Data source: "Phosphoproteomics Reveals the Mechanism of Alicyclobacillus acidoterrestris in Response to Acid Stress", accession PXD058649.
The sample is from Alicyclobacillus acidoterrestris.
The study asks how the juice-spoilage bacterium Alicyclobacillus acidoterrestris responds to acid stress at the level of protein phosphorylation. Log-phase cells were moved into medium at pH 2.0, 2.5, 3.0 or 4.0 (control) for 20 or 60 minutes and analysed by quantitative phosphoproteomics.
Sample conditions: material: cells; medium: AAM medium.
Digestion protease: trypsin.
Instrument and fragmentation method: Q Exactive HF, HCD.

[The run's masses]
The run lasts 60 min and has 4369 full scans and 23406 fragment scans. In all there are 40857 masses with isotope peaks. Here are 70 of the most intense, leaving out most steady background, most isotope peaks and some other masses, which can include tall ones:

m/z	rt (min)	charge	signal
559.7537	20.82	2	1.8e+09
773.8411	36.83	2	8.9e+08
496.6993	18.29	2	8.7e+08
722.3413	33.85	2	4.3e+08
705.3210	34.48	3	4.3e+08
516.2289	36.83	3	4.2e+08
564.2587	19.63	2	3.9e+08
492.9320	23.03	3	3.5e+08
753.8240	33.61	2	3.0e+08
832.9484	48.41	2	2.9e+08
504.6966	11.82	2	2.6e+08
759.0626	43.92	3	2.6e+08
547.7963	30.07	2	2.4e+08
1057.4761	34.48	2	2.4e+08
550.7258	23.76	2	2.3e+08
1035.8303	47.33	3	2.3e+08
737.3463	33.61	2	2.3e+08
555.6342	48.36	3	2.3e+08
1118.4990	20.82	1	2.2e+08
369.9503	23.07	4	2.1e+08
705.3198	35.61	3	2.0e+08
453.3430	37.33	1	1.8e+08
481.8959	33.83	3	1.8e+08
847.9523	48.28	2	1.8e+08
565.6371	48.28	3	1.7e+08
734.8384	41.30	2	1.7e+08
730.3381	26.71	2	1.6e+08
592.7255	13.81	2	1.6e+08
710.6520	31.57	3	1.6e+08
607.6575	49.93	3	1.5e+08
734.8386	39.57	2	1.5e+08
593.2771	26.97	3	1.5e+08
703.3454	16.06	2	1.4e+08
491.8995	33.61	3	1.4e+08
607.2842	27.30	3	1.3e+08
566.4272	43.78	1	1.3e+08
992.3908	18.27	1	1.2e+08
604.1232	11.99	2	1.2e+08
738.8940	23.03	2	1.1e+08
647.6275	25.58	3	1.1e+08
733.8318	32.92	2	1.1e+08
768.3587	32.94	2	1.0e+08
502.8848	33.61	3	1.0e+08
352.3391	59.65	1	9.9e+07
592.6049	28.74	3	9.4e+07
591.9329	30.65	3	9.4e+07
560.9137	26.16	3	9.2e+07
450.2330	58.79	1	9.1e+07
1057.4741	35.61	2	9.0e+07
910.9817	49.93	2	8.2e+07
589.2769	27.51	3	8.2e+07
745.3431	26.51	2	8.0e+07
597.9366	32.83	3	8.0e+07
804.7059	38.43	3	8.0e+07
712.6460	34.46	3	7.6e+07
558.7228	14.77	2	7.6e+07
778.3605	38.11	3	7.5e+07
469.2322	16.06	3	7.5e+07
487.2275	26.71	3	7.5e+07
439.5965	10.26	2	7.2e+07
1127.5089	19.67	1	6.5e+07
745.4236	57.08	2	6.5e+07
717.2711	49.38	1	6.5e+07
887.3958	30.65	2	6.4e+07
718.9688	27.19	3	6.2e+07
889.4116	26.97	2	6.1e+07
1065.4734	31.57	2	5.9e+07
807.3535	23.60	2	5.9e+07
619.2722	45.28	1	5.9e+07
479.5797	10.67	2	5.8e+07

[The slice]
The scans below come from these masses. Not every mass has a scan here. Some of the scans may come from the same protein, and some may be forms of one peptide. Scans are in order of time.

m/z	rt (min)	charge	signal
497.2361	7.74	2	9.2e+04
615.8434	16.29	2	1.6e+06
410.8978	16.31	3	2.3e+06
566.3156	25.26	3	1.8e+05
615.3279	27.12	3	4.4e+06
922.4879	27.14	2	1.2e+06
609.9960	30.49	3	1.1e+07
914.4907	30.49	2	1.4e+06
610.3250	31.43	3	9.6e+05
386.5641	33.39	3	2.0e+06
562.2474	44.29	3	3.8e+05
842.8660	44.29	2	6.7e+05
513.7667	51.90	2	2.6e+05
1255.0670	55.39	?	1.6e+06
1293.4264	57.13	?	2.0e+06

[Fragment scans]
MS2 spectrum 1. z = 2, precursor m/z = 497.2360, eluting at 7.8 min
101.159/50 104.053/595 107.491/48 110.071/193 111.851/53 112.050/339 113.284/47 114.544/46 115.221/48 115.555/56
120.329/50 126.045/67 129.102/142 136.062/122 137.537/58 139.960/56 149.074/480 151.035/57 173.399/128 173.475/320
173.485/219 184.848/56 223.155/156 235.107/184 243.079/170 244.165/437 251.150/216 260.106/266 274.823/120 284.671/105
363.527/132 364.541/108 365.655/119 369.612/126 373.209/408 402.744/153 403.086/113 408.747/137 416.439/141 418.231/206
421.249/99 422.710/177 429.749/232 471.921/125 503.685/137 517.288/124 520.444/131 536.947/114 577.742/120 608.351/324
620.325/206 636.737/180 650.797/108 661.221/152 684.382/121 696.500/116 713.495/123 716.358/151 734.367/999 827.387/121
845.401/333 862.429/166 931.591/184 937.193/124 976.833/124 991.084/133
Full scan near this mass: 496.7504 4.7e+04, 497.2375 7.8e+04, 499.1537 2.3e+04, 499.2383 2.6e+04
Likeliest peptide: MQNTTSSPK - 0.99
From: Ornithine aminotransferase (rocD, T0C834)
Peak assignments:
734.37  y7+
104.05  imm(M)
244.17  y2+
845.40  y8-NH3+
260.11  b2+
418.23  y4+
620.33  y6+
422.71  y8-H2O++
243.08  b2-NH3+
862.43  y8+
716.36  y7-H2O+
129.10  y1-H2O+

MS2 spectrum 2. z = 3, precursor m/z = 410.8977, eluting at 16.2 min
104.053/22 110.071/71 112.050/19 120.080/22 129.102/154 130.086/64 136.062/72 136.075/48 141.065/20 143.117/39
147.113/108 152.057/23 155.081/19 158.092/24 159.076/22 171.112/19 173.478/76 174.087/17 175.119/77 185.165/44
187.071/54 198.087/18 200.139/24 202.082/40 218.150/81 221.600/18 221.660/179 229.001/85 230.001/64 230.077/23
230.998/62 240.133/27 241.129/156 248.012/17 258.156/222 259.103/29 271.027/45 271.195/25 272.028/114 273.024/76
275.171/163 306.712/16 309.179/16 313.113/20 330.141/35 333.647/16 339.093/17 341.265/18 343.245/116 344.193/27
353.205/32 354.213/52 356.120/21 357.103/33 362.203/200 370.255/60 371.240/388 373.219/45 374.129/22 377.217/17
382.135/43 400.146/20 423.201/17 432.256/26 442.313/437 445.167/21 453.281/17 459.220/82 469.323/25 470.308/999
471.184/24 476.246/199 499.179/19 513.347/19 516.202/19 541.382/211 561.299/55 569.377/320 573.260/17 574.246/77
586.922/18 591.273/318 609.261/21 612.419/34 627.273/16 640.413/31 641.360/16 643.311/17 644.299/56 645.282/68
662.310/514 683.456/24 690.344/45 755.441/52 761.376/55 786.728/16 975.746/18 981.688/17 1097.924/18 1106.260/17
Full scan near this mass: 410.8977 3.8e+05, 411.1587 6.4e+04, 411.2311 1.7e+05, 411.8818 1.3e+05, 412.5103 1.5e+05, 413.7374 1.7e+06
Likeliest peptide: TRLVVADNSGAK - 0.99
From: Large ribosomal subunit protein uL14 (rplN, T0D825)
Peak assignments:
470.31  b4+
662.31  y7+
442.31  a4+
371.24  b3+
569.38  b5+
591.27  y6+
258.16  b2+
541.38  a5+
362.20  y4+
476.25  y5+
275.17  y3+
241.13  b2-NH3+
129.10  y1-H2O+
343.25  a3+
147.11  y1+
459.22  y5-NH3+
218.15  y2+
574.25  y6-NH3+
645.28  y7-NH3+
130.09  y1-NH3+
644.30  y7-H2O+
761.38  y8+
187.07  int(AD)
755.44  b7+
354.21  b3-NH3+
202.08  int(NS)
143.12  int(VA-CO)
330.14  int(NSGA)
612.42  a6+
640.41  b6+
259.10  int(NSG)
344.19  y4-H2O+
200.14  y2-H2O+
230.08  int(DN)
159.08  int(AD-CO)
374.13  int(DNSG)
171.11  int(VA)
174.09  int(NS-CO)
453.28  b4-NH3+
573.26  y6-H2O+
377.22  y11+++

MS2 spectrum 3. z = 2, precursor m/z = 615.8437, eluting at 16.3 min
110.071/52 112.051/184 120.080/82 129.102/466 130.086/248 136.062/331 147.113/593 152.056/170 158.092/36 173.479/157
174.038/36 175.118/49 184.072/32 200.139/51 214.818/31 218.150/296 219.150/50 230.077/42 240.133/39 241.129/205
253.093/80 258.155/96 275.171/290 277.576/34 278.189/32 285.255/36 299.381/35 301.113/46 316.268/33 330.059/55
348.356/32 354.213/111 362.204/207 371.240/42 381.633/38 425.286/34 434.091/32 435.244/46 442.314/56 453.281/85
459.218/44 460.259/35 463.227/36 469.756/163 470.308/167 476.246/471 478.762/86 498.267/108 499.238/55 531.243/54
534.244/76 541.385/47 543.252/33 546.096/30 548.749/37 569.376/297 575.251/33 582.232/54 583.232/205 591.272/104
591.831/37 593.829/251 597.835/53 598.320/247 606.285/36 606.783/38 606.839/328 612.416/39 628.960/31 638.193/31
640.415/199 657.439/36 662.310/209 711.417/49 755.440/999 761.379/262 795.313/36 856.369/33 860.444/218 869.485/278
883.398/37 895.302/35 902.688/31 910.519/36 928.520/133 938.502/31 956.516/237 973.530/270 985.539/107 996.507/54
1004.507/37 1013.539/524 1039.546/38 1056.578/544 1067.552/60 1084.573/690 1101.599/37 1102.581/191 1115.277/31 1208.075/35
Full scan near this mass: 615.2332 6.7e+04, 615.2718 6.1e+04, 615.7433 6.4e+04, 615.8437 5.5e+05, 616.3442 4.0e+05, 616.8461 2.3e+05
Same neutral mass as scan 2, in a different charge state and at about the same time. Recurring here: scan 2's y1+, y2+, y3+, y4+, y5+, y6+, y7+ and y8+.
Likeliest peptide: TRLVVADNSGAK - 0.99
From: Large ribosomal subunit protein uL14 (rplN, T0D825)
Peak assignments:
755.44  b7+
1084.57  b11+
147.11  y1+
1056.58  a11+
1013.54  b10+
476.25  y5+
129.10  y1-H2O+
606.84  prec-H2O++
569.38  b5+
218.15  y2+
275.17  y3+
869.49  b8+
973.53  y10+
761.38  y8+
130.09  y1-NH3+
956.52  b9+
860.44  y9+
662.31  y7+
362.20  y4+
241.13  b2-NH3+
640.42  b6+
470.31  b4+
469.76  b9-H2O++
928.52  a9+
354.21  b3-NH3+
498.27  b10-H2O++
985.54  a10+
591.27  y6+
258.16  b2+
478.76  b9++
453.28  b4-NH3+
1067.55  b11-NH3+
442.31  a4+
996.51  b10-NH3+
200.14  y2-H2O+
541.39  a5+
301.11  int(ADN)
435.24  b8++
459.22  y5-NH3+
371.24  b3+
230.08  int(DN)
612.42  a6+
938.50  b9-H2O+

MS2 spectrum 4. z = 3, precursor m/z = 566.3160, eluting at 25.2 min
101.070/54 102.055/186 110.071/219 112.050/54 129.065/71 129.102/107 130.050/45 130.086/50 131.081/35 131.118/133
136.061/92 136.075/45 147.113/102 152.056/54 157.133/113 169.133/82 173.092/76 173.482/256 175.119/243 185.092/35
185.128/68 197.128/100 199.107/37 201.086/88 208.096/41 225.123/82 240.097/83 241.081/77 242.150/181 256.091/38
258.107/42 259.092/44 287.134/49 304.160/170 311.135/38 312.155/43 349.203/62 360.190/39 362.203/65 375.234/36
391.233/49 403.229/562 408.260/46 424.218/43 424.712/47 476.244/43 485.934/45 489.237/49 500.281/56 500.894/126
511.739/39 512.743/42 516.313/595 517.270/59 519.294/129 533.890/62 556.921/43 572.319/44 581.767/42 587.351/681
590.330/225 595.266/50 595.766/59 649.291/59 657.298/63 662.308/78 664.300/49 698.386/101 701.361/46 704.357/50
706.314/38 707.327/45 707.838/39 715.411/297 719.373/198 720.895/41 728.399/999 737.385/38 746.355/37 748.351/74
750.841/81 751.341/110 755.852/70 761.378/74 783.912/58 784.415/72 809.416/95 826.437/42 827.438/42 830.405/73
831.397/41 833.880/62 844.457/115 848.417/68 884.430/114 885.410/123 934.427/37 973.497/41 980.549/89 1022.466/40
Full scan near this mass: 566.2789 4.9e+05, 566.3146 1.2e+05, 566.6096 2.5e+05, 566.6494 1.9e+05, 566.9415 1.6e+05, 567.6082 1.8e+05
Relative to scan 3, this peptide measures about 466.25 Da heavier. Recurring here: that scan's y1+, y4+, y5+, y7+ and y8+.
Likeliest peptide: IQPQTRLVVADNSGAK - 0.90
From: Large ribosomal subunit protein uL14 (rplN, T0D825)
Peak assignments:
728.40  y14++
242.15  b2+
129.10  y1-H2O+
147.11  y1+
225.12  b2-NH3+
662.31  y7+
173.09  y4-NH3++
761.38  y8+
784.42  y15-NH3++ M+1
362.20  y4+
783.91  y15-NH3++
101.07  imm(Q)
130.09  y1-NH3+
287.13  y6-H2O++
485.93  y14+++
476.24  y5+

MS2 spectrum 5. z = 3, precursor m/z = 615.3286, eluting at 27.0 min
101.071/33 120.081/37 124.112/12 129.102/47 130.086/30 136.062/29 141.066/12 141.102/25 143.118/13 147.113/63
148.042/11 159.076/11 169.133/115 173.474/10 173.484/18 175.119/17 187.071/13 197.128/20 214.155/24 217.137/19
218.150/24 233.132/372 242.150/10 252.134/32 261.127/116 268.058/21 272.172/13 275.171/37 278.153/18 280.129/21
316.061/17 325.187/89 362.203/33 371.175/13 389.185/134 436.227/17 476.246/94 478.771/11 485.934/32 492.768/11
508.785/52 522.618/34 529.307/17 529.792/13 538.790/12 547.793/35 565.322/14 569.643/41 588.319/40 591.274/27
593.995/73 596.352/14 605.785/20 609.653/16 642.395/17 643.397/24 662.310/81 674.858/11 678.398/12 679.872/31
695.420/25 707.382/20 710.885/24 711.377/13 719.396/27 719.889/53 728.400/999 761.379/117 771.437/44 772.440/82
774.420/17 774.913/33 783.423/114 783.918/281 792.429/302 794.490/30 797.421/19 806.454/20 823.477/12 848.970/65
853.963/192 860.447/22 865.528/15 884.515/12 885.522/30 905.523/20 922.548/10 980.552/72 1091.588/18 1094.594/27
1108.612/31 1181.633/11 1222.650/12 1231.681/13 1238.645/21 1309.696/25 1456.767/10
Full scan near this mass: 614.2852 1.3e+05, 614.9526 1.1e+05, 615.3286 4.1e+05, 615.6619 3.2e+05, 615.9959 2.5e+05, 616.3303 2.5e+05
Compared with scan 4, the neutral mass is about 147.04 Da heavier. Recurring here: that scan's y1+, y4+, y5+, y7+, y8+, y14++ and y14+++. Moved by the same mass: that scan's b2+ to 389.19 (b3+ here).
Likeliest peptide: M[Oxidation]IQPQTRLVVADNSGAK - 0.99
From: Large ribosomal subunit protein uL14 (rplN, T0D825)
Peak assignments:
728.40  y14++
233.13  a2+
792.43  y15++
783.92  y15-NH3++
389.19  b3+
761.38  y8+
261.13  b2+
783.42  y15-H2O++
476.25  y5+
325.19  b3-CH4SO+
662.31  y7+
594.00  prec-CH4SO+++
848.97  y16++
147.11  y1+
719.89  y14-NH3++
129.10  y1-H2O+
275.17  y3+
101.07  imm(Q)
362.20  y4+
485.93  y14+++
679.87  y13++
130.09  y1-NH3+
591.27  y6+
719.40  y14-H2O++
695.42  int(PQTRLV)
218.15  y2+
214.16  int(IQ-CO)
860.45  y9+
197.13  b2-CH4SO+
436.23  b7++
609.65  prec-NH3+++
565.32  y11++
596.35  int(PQTRL)
371.18  b3-H2O+
187.07  int(AD)
159.08  int(AD-CO)
492.77  b8++
242.15  int(IQ)

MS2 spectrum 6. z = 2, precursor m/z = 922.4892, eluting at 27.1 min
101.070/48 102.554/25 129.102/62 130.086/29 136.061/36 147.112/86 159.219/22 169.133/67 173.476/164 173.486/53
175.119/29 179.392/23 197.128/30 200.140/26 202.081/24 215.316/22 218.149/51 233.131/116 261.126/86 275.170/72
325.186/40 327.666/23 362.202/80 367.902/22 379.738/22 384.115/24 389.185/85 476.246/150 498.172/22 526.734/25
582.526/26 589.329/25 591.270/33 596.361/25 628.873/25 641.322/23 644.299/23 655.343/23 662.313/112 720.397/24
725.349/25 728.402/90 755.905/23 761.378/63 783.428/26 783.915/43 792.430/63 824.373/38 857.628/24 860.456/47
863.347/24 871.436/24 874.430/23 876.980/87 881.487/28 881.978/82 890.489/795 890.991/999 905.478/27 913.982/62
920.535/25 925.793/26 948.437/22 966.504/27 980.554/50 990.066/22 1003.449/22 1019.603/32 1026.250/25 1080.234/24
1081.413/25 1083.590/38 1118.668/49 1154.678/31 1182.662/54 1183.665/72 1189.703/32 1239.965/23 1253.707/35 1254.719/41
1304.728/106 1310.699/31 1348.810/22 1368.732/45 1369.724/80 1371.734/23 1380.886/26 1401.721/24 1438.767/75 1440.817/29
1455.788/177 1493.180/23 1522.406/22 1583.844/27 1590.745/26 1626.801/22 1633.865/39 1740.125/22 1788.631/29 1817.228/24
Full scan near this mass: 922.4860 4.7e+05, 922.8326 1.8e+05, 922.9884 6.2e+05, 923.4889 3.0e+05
Same neutral mass as scan 5, in a different charge state and at about the same time. Recurring here: scan 5's y4+, y5+, y6+, y7+, y8+, y9+, y14++ and y15++.
Likeliest peptide: M[Oxidation]IQPQTRLVVADNSGAK - 0.99
From: Large ribosomal subunit protein uL14 (rplN, T0D825)
Peak assignments:
890.99  prec-CH4SO++ M+1
890.49  prec-CH4SO++
1455.79  y14+
476.25  y5+
233.13  a2+
662.31  y7+
1304.73  b12-CH4SO+
728.40  y14++
147.11  y1+
261.13  b2+
389.19  b3+
362.20  y4+
1438.77  y14-NH3+
275.17  y3+
1183.67  b10+ M+1
761.38  y8+
792.43  y15++
129.10  y1-H2O+
913.98  prec-NH3++
1182.66  b10+
218.15  y2+
1118.67  b10-CH4SO+
101.07  imm(Q)
860.46  y9+
1368.73  b12+
783.92  y15-NH3++
1254.72  b11+ M+1
325.19  b3-CH4SO+
1633.87  b16-CH4SO+
1083.59  b9+
1253.71  b11+
591.27  y6+
1019.60  b9-CH4SO+
1189.70  b11-CH4SO+
197.13  b2-CH4SO+
130.09  y1-NH3+
966.50  b8-H2O+
1583.84  y15+
200.14  y2-H2O+
783.43  y15-H2O++
920.54  b8-CH4SO+
871.44  b7+
644.30  y7-H2O+

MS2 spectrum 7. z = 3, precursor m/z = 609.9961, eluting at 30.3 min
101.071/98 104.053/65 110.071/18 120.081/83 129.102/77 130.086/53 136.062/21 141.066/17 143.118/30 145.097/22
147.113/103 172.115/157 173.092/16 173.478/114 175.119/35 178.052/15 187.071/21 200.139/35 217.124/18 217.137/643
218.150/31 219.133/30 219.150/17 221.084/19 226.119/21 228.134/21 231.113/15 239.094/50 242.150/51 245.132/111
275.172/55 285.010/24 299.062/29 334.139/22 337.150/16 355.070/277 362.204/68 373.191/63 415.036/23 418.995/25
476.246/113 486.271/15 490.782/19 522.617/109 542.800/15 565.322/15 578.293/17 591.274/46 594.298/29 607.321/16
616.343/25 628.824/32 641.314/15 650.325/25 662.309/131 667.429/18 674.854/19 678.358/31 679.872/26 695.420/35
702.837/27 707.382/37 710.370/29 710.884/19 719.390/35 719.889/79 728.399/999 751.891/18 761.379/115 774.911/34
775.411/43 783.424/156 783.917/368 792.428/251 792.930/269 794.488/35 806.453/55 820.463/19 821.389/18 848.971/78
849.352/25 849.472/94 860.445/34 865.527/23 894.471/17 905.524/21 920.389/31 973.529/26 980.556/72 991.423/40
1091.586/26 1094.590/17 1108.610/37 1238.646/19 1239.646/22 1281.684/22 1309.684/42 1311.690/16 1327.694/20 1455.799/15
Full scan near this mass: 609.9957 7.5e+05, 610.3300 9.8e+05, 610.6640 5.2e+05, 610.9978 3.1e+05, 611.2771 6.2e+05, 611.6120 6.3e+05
Relative to scan 6, this peptide measures about 16.00 Da lighter. Recurring here: scan 6's y5+, y6+, y7+, y8+, y9+, y14+, y14++ and y15++. Moved by the same mass: scan 6's b2+ to 245.13, b3+ to 373.19.
Likeliest peptide: MIQPQTRLVVADNSGAK - 0.99
From: Large ribosomal subunit protein uL14 (rplN, T0D825)
Peak assignments:
728.40  y14++
217.14  a2+
783.92  y15-NH3++
792.93  y15++ M+1
792.43  y15++
783.42  y15-H2O++
662.31  y7+
761.38  y8+
476.25  y5+
245.13  b2+
147.11  y1+
101.07  imm(Q)
849.47  y16++ M+1
719.89  y14-NH3++
848.97  y16++
129.10  y1-H2O+
362.20  y4+
104.05  imm(M)
373.19  b3+
275.17  y3+
130.09  y1-NH3+
242.15  int(IQ)
591.27  y6+
200.14  y2-H2O+
695.42  int(PQTRLV)
719.39  y14-H2O++
860.45  y9+
218.15  y2+
973.53  y10+
679.87  y13++
226.12  int(QP)
187.07  int(AD)
173.09  y4-NH3++
1455.80  y14+
565.32  y11++

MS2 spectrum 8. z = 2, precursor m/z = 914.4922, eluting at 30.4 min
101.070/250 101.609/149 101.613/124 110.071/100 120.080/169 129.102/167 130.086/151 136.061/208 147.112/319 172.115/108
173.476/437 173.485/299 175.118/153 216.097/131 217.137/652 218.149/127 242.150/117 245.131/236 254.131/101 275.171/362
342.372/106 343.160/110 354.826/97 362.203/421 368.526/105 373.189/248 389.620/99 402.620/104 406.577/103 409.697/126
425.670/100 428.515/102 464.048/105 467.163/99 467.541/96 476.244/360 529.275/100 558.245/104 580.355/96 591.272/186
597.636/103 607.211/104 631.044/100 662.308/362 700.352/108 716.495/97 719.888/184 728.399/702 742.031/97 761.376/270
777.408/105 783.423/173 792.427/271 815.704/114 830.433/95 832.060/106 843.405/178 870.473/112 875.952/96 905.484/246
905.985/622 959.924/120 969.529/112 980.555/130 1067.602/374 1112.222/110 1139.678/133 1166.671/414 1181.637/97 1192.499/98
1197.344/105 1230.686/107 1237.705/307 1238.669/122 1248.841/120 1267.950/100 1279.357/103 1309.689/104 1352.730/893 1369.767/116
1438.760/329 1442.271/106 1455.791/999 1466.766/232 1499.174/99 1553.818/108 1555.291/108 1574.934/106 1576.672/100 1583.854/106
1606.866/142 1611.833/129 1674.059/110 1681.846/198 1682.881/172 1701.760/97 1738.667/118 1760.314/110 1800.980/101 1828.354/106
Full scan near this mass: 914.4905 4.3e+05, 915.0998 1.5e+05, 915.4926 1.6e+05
The same neutral mass as scan 7, in a different charge state and at about the same time. Shared peaks include scan 7's y4+, y5+, y6+, y7+, y8+, y14+, y14++ and y15++.
Likeliest peptide: MIQPQTRLVVADNSGAK - 0.99
From: Large ribosomal subunit protein uL14 (rplN, T0D825)
Peak assignments:
1455.79  y14+
1352.73  b12+
728.40  y14++
217.14  a2+
905.99  prec-NH3++
362.20  y4+
1166.67  b10+
1067.60  b9+
662.31  y7+
275.17  y3+
476.24  y5+
1438.76  y14-NH3+
147.11  y1+
1237.71  b11+
792.43  y15++
761.38  y8+
101.07  imm(Q)
373.19  b3+
905.48  prec-H2O++
245.13  b2+
1466.77  b13+
591.27  y6+
719.89  y14-NH3++
783.42  y15-H2O++
129.10  y1-H2O+
130.09  y1-NH3+
216.10  int(SGA)
218.15  y2+
242.15  int(IQ)
1553.82  b14+
1230.69  y12+
1583.85  y15+
777.41  b14++

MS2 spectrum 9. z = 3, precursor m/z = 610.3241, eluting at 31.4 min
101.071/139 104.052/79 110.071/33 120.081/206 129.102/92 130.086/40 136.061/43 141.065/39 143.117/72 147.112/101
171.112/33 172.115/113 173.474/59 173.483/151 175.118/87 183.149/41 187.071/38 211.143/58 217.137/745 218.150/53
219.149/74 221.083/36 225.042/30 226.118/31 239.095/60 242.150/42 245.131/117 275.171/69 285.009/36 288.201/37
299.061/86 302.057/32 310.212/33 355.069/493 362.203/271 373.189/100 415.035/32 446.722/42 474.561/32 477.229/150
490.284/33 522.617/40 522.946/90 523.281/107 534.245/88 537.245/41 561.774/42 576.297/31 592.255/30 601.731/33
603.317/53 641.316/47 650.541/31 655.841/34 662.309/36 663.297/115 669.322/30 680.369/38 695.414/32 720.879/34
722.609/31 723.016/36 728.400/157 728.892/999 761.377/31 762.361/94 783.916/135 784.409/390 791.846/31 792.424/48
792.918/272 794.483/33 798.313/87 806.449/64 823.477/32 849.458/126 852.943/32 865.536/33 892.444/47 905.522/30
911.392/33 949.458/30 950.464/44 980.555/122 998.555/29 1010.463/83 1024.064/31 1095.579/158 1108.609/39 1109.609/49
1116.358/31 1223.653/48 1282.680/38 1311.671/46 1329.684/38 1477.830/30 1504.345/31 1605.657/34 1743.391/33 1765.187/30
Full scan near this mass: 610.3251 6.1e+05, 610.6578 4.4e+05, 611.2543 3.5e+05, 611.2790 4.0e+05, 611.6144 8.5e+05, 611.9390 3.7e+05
Compared with scan 8, the neutral mass is about 0.98 Da heavier. Recurring here: scan 8's b2+, b3+, y1+, y2+, y3+ and y4+. Shifted by that mass, divided by the ion's charge: scan 8's y5+ to 477.23, y6+ to 592.26, y7+ to 663.30, y8+ to 762.36, y14++ to 728.89.
Likeliest peptide: MIQPQTRLVVADN[Deamidated]SGAK - 0.99
From: Large ribosomal subunit protein uL14 (rplN, T0D825)
Peak assignments:
728.89  y14++
217.14  a2+
784.41  y15-NH3++
792.92  y15++
362.20  y4+
477.23  y5+
101.07  imm(Q)
783.92  y15-H2O++
849.46  y16++
245.13  b2+
663.30  y7+
147.11  y1+
373.19  b3+
762.36  y8+
129.10  y1-H2O+
104.05  imm(M)
143.12  int(VA-CO)
275.17  y3+
218.15  y2+
242.15  int(IQ)
130.09  y1-NH3+
680.37  y13++
187.07  int(AD)
171.11  int(VA)
695.41  int(PQTRLV)
226.12  int(QP)
592.26  y6+

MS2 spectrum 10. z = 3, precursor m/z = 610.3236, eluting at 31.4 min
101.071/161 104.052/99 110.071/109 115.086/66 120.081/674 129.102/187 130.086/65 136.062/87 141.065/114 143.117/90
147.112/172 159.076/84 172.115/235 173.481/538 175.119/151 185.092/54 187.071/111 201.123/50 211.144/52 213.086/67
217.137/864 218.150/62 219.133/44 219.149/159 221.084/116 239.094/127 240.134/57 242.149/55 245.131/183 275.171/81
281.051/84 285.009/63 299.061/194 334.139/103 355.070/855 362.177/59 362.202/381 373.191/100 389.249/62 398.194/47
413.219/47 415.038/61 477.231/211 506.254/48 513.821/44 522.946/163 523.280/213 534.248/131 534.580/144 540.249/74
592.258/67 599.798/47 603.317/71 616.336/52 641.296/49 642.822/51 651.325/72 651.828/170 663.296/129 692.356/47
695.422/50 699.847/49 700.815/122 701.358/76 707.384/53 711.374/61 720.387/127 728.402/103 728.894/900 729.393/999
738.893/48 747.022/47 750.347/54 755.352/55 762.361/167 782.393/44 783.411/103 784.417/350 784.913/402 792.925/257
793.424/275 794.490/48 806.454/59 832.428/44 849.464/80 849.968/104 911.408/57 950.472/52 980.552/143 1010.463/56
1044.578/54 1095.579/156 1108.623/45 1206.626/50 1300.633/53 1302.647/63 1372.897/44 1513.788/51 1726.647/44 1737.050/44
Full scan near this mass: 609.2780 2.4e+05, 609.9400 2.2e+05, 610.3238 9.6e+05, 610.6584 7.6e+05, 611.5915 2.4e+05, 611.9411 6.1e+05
Same precursor as scan 9 and at about the same time. Shared peaks include scan 9's y4+, y5+, y6+, y7+, y8+, y14++, y15++ and y16++.
Likeliest peptide: MIQPQTRLVVADN[Deamidated]SGAK - 0.99
From: Large ribosomal subunit protein uL14 (rplN, T0D825)
Peak assignments:
729.39  y14++ M+1
728.89  y14++
217.14  a2+
784.91  y15-NH3++ M+1
362.20  y4+
784.42  y15-NH3++
793.42  y15++ M+1
792.93  y15++
477.23  y5+
129.10  y1-H2O+
245.13  b2+
147.11  y1+
762.36  y8+
101.07  imm(Q)
663.30  y7+
720.39  y14-NH3++
849.97  y16++ M+1
373.19  b3+
104.05  imm(M)
275.17  y3+
849.46  y16++
592.26  y6+
130.09  y1-NH3+
218.15  y2+
616.34  y12++
695.42  int(PQTRLV)
201.12  y2-NH3+

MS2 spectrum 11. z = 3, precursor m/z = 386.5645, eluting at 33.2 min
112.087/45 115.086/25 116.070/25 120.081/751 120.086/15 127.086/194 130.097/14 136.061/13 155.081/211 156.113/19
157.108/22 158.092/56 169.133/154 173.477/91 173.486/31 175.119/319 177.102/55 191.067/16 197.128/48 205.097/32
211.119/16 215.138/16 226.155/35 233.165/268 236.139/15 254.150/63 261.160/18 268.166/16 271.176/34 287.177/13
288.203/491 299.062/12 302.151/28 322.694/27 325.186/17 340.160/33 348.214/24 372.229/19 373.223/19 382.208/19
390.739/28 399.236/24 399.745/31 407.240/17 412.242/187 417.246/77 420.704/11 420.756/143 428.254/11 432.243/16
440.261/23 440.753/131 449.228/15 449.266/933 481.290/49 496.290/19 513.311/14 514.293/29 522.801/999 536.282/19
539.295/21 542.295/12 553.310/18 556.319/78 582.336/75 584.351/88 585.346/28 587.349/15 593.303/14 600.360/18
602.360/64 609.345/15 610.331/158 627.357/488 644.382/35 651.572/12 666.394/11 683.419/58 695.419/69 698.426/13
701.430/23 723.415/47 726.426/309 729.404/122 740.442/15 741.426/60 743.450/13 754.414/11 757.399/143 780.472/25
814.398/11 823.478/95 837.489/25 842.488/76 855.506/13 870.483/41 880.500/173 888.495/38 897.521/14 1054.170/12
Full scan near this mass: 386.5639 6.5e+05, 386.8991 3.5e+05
Likeliest peptide: IFGPVARELR - 0.99
From: Large ribosomal subunit protein uL14 (rplN, T0D825)
Peak assignments:
522.80  y9++
449.27  y8++
120.08  imm(F)
288.20  y2+
627.36  y5-NH3+
175.12  y1+
726.43  y6-NH3+
233.17  a2+
155.08  int(GP)
127.09  int(GP-CO)
412.24  y7-NH3++
880.50  y8-NH3+
169.13  int(PV-CO)
420.76  y7++
440.75  y8-NH3++
823.48  y7-NH3+
556.32  y4-NH3+
417.25  y3+
842.49  a8+
254.15  int(GPV)
158.09  y1-NH3+
177.10  int(FG-CO)
197.13  int(PV)
112.09  imm(R-NH3)
870.48  b8+
644.38  y5+
271.18  y2-NH3+
205.10  int(FG)
302.15  int(FGP)
322.69  y5++
399.24  y3-H2O+
440.26  y8-H2O++
157.11  y1-H2O+
372.23  y6++
496.29  b5-H2O+
553.31  int(PVARE)
261.16  b2+
325.19  int(GPVA)
268.17  int(PVA)
897.52  y8+
743.45  y6+
287.18  y4++
666.39  int(PVAREL)

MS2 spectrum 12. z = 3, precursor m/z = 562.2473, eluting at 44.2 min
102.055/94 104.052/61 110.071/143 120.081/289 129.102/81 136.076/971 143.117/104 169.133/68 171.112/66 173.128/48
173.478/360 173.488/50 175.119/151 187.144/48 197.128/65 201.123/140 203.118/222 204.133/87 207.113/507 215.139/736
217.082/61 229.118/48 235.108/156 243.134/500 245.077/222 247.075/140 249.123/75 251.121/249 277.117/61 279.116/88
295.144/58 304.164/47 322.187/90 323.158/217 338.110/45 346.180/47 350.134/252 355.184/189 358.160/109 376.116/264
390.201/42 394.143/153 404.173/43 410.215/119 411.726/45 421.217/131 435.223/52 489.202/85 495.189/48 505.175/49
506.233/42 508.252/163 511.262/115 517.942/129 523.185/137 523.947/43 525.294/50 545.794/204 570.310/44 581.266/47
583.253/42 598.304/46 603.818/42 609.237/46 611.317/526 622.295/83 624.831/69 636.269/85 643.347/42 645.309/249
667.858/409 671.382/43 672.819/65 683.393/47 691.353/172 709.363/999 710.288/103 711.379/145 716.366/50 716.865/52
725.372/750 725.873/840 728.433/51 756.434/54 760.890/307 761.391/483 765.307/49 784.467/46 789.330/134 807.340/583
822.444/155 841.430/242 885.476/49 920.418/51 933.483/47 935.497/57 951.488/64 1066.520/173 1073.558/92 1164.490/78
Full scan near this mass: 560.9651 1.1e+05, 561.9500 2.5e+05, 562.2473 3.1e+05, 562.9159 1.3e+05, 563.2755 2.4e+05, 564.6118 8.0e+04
Likeliest peptide: LEFMDELPTTHS[Phospho]GK - 0.90; LEFMDELPTT[Phospho]HSGK - 0.10
The peaks do not settle the modification site.
From: Acyl--CoA ligase (K1I37_18435, T0DT59)
Peak assignments for the first candidate:
709.36  y7-H3PO4+
215.14  a2+
807.34  y7+
243.13  b2+
120.08  imm(F)
376.12  int(MDE)
355.18  y7-H3PO4++
1066.52  y10-H3PO4+
822.44  y8-H3PO4+
394.14  int(FMD)
110.07  imm(H)
523.19  int(EFMD)
789.33  y7-H2O+
410.22  y4-H3PO4+
511.26  y5-H3PO4+
358.16  int(DEL)
710.29  y6+
102.06  imm(E)
204.13  y2+
489.20  int(MDEL)
636.27  b5+
129.10  y1-H2O+
1164.49  y10+
672.82  y12-H3PO4++
951.49  y9-H3PO4+
104.05  imm(M)
920.42  y8+
765.31  b6+
609.24  y5+
411.73  y8-H3PO4++
404.17  y7++
390.20  b3+

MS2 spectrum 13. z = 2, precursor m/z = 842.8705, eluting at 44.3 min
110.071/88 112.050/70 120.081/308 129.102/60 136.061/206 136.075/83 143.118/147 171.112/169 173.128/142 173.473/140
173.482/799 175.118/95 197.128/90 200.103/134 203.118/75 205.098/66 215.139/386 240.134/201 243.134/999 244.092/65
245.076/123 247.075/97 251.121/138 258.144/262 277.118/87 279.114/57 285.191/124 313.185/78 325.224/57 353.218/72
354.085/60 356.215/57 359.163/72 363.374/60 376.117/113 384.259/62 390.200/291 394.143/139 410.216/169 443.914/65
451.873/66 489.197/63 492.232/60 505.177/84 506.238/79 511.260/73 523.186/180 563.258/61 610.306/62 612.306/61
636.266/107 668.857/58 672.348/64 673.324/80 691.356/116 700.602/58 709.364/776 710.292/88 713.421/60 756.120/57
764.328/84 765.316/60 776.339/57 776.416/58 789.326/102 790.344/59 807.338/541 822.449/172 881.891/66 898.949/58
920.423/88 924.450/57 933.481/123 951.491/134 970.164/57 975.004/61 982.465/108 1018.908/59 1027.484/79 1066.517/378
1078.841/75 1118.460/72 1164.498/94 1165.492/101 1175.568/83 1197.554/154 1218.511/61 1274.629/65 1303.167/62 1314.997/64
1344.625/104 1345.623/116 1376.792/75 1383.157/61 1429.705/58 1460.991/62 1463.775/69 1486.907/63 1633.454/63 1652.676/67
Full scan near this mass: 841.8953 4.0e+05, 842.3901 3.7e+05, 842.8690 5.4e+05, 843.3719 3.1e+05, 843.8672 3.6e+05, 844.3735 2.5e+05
Same neutral mass as scan 12, in a different charge state and at about the same time. Recurring here: that scan's b2+, b3+, b5+, b6+, y6+, y7+, y8+ and y10+.
Likeliest peptide: LEFMDELPTTHS[Phospho]GK - 0.90; LEFMDELPTT[Phospho]HSGK - 0.05
The peaks do not settle the modification site.
From: Acyl--CoA ligase (K1I37_18435, T0DT59)
Peak assignments for the first candidate:
243.13  b2+
709.36  y7-H3PO4+
807.34  y7+
215.14  a2+
1066.52  y10-H3PO4+
120.08  imm(F)
390.20  b3+
523.19  int(EFMD)
822.45  y8-H3PO4+
410.22  y4-H3PO4+
1197.55  y11-H3PO4+
394.14  int(FMD)
251.12  int(FM-CO)
951.49  y9-H3PO4+
245.08  int(DE)
1345.62  y12-H3PO4+ M+1
376.12  int(MDE)
636.27  b5+
1344.63  y12-H3PO4+
789.33  y7-H2O+
1165.49  y10+ M+1
247.08  int(MD)
1164.50  y10+
110.07  imm(H)
920.42  y8+
710.29  y6+
277.12  int(EF)
511.26  y5-H3PO4+
612.31  y6-H3PO4+
765.32  b6+
129.10  y1-H2O+
279.11  int(FM)

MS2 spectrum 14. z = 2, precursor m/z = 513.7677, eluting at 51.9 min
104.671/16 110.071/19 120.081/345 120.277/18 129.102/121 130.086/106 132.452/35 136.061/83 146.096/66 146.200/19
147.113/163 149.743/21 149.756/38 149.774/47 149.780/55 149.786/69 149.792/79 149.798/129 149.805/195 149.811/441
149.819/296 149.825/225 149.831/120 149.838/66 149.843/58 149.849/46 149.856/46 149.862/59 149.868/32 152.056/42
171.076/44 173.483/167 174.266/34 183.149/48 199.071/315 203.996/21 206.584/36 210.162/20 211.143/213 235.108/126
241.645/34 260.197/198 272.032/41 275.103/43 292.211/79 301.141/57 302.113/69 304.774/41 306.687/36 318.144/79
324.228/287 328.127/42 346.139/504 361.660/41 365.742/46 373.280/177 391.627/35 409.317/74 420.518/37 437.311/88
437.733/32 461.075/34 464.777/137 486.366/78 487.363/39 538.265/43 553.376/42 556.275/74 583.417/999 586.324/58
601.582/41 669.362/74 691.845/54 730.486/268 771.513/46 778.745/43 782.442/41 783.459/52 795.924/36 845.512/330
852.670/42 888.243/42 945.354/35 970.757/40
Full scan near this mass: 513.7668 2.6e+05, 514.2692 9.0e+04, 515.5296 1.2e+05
Likeliest peptide: T[Phospho]DFPLLLK - 0.99
From: Long-chain fatty acid--CoA ligase (K1I37_06955, T0CVY2)
Peak assignments:
583.42  y5+
346.14  b3-H3PO4+
120.08  imm(F)
845.51  y7+
199.07  b2-H3PO4+
324.23  int(PLL)
730.49  y6+
211.14  int(PL)
260.20  y2+
373.28  y3+
147.11  y1+
464.78  prec-H3PO4++
129.10  y1-H2O+
130.09  y1-NH3+
437.31  int(PLLL)
292.21  y5++
486.37  y4+
556.28  b5-H3PO4+
669.36  b6-H3PO4+
183.15  int(PL-CO)
782.44  b7-H3PO4+

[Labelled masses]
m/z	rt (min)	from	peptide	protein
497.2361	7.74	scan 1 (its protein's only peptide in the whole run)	MQNTTSSPK	rocD (rests on one peptide)
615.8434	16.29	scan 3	TRLVVADNSGAK	rplN
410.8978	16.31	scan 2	TRLVVADNSGAK	rplN
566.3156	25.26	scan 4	IQPQTRLVVADNSGAK	rplN
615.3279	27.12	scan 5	M[Oxidation]IQPQTRLVVADNSGAK	rplN
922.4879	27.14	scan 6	M[Oxidation]IQPQTRLVVADNSGAK	rplN
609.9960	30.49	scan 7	MIQPQTRLVVADNSGAK	rplN
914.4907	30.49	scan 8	MIQPQTRLVVADNSGAK	rplN
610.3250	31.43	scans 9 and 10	MIQPQTRLVVADN[Deamidated]SGAK	rplN
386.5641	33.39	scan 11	IFGPVARELR	rplN
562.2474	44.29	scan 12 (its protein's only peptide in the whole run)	LEFMDELPTTHS[Phospho]GK (site uncertain)	Acyl--CoA ligase (T0DT59) (rests on one peptide)
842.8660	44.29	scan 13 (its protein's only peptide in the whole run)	LEFMDELPTTHS[Phospho]GK (site uncertain)	Acyl--CoA ligase (T0DT59) (rests on one peptide)
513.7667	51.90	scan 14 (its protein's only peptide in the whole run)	T[Phospho]DFPLLLK	Long-chain fatty acid--CoA ligase (T0CVY2) (rests on one peptide)
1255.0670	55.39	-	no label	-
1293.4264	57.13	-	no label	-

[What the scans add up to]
- Scans 2, 3, 4, 5, 6, 7, 8, 9, 10 and 11: 4 peptides of Large ribosomal subunit protein uL14 (rplN, T0D825). These scans cover residues 1-17 and 98-107 of its 122 residues.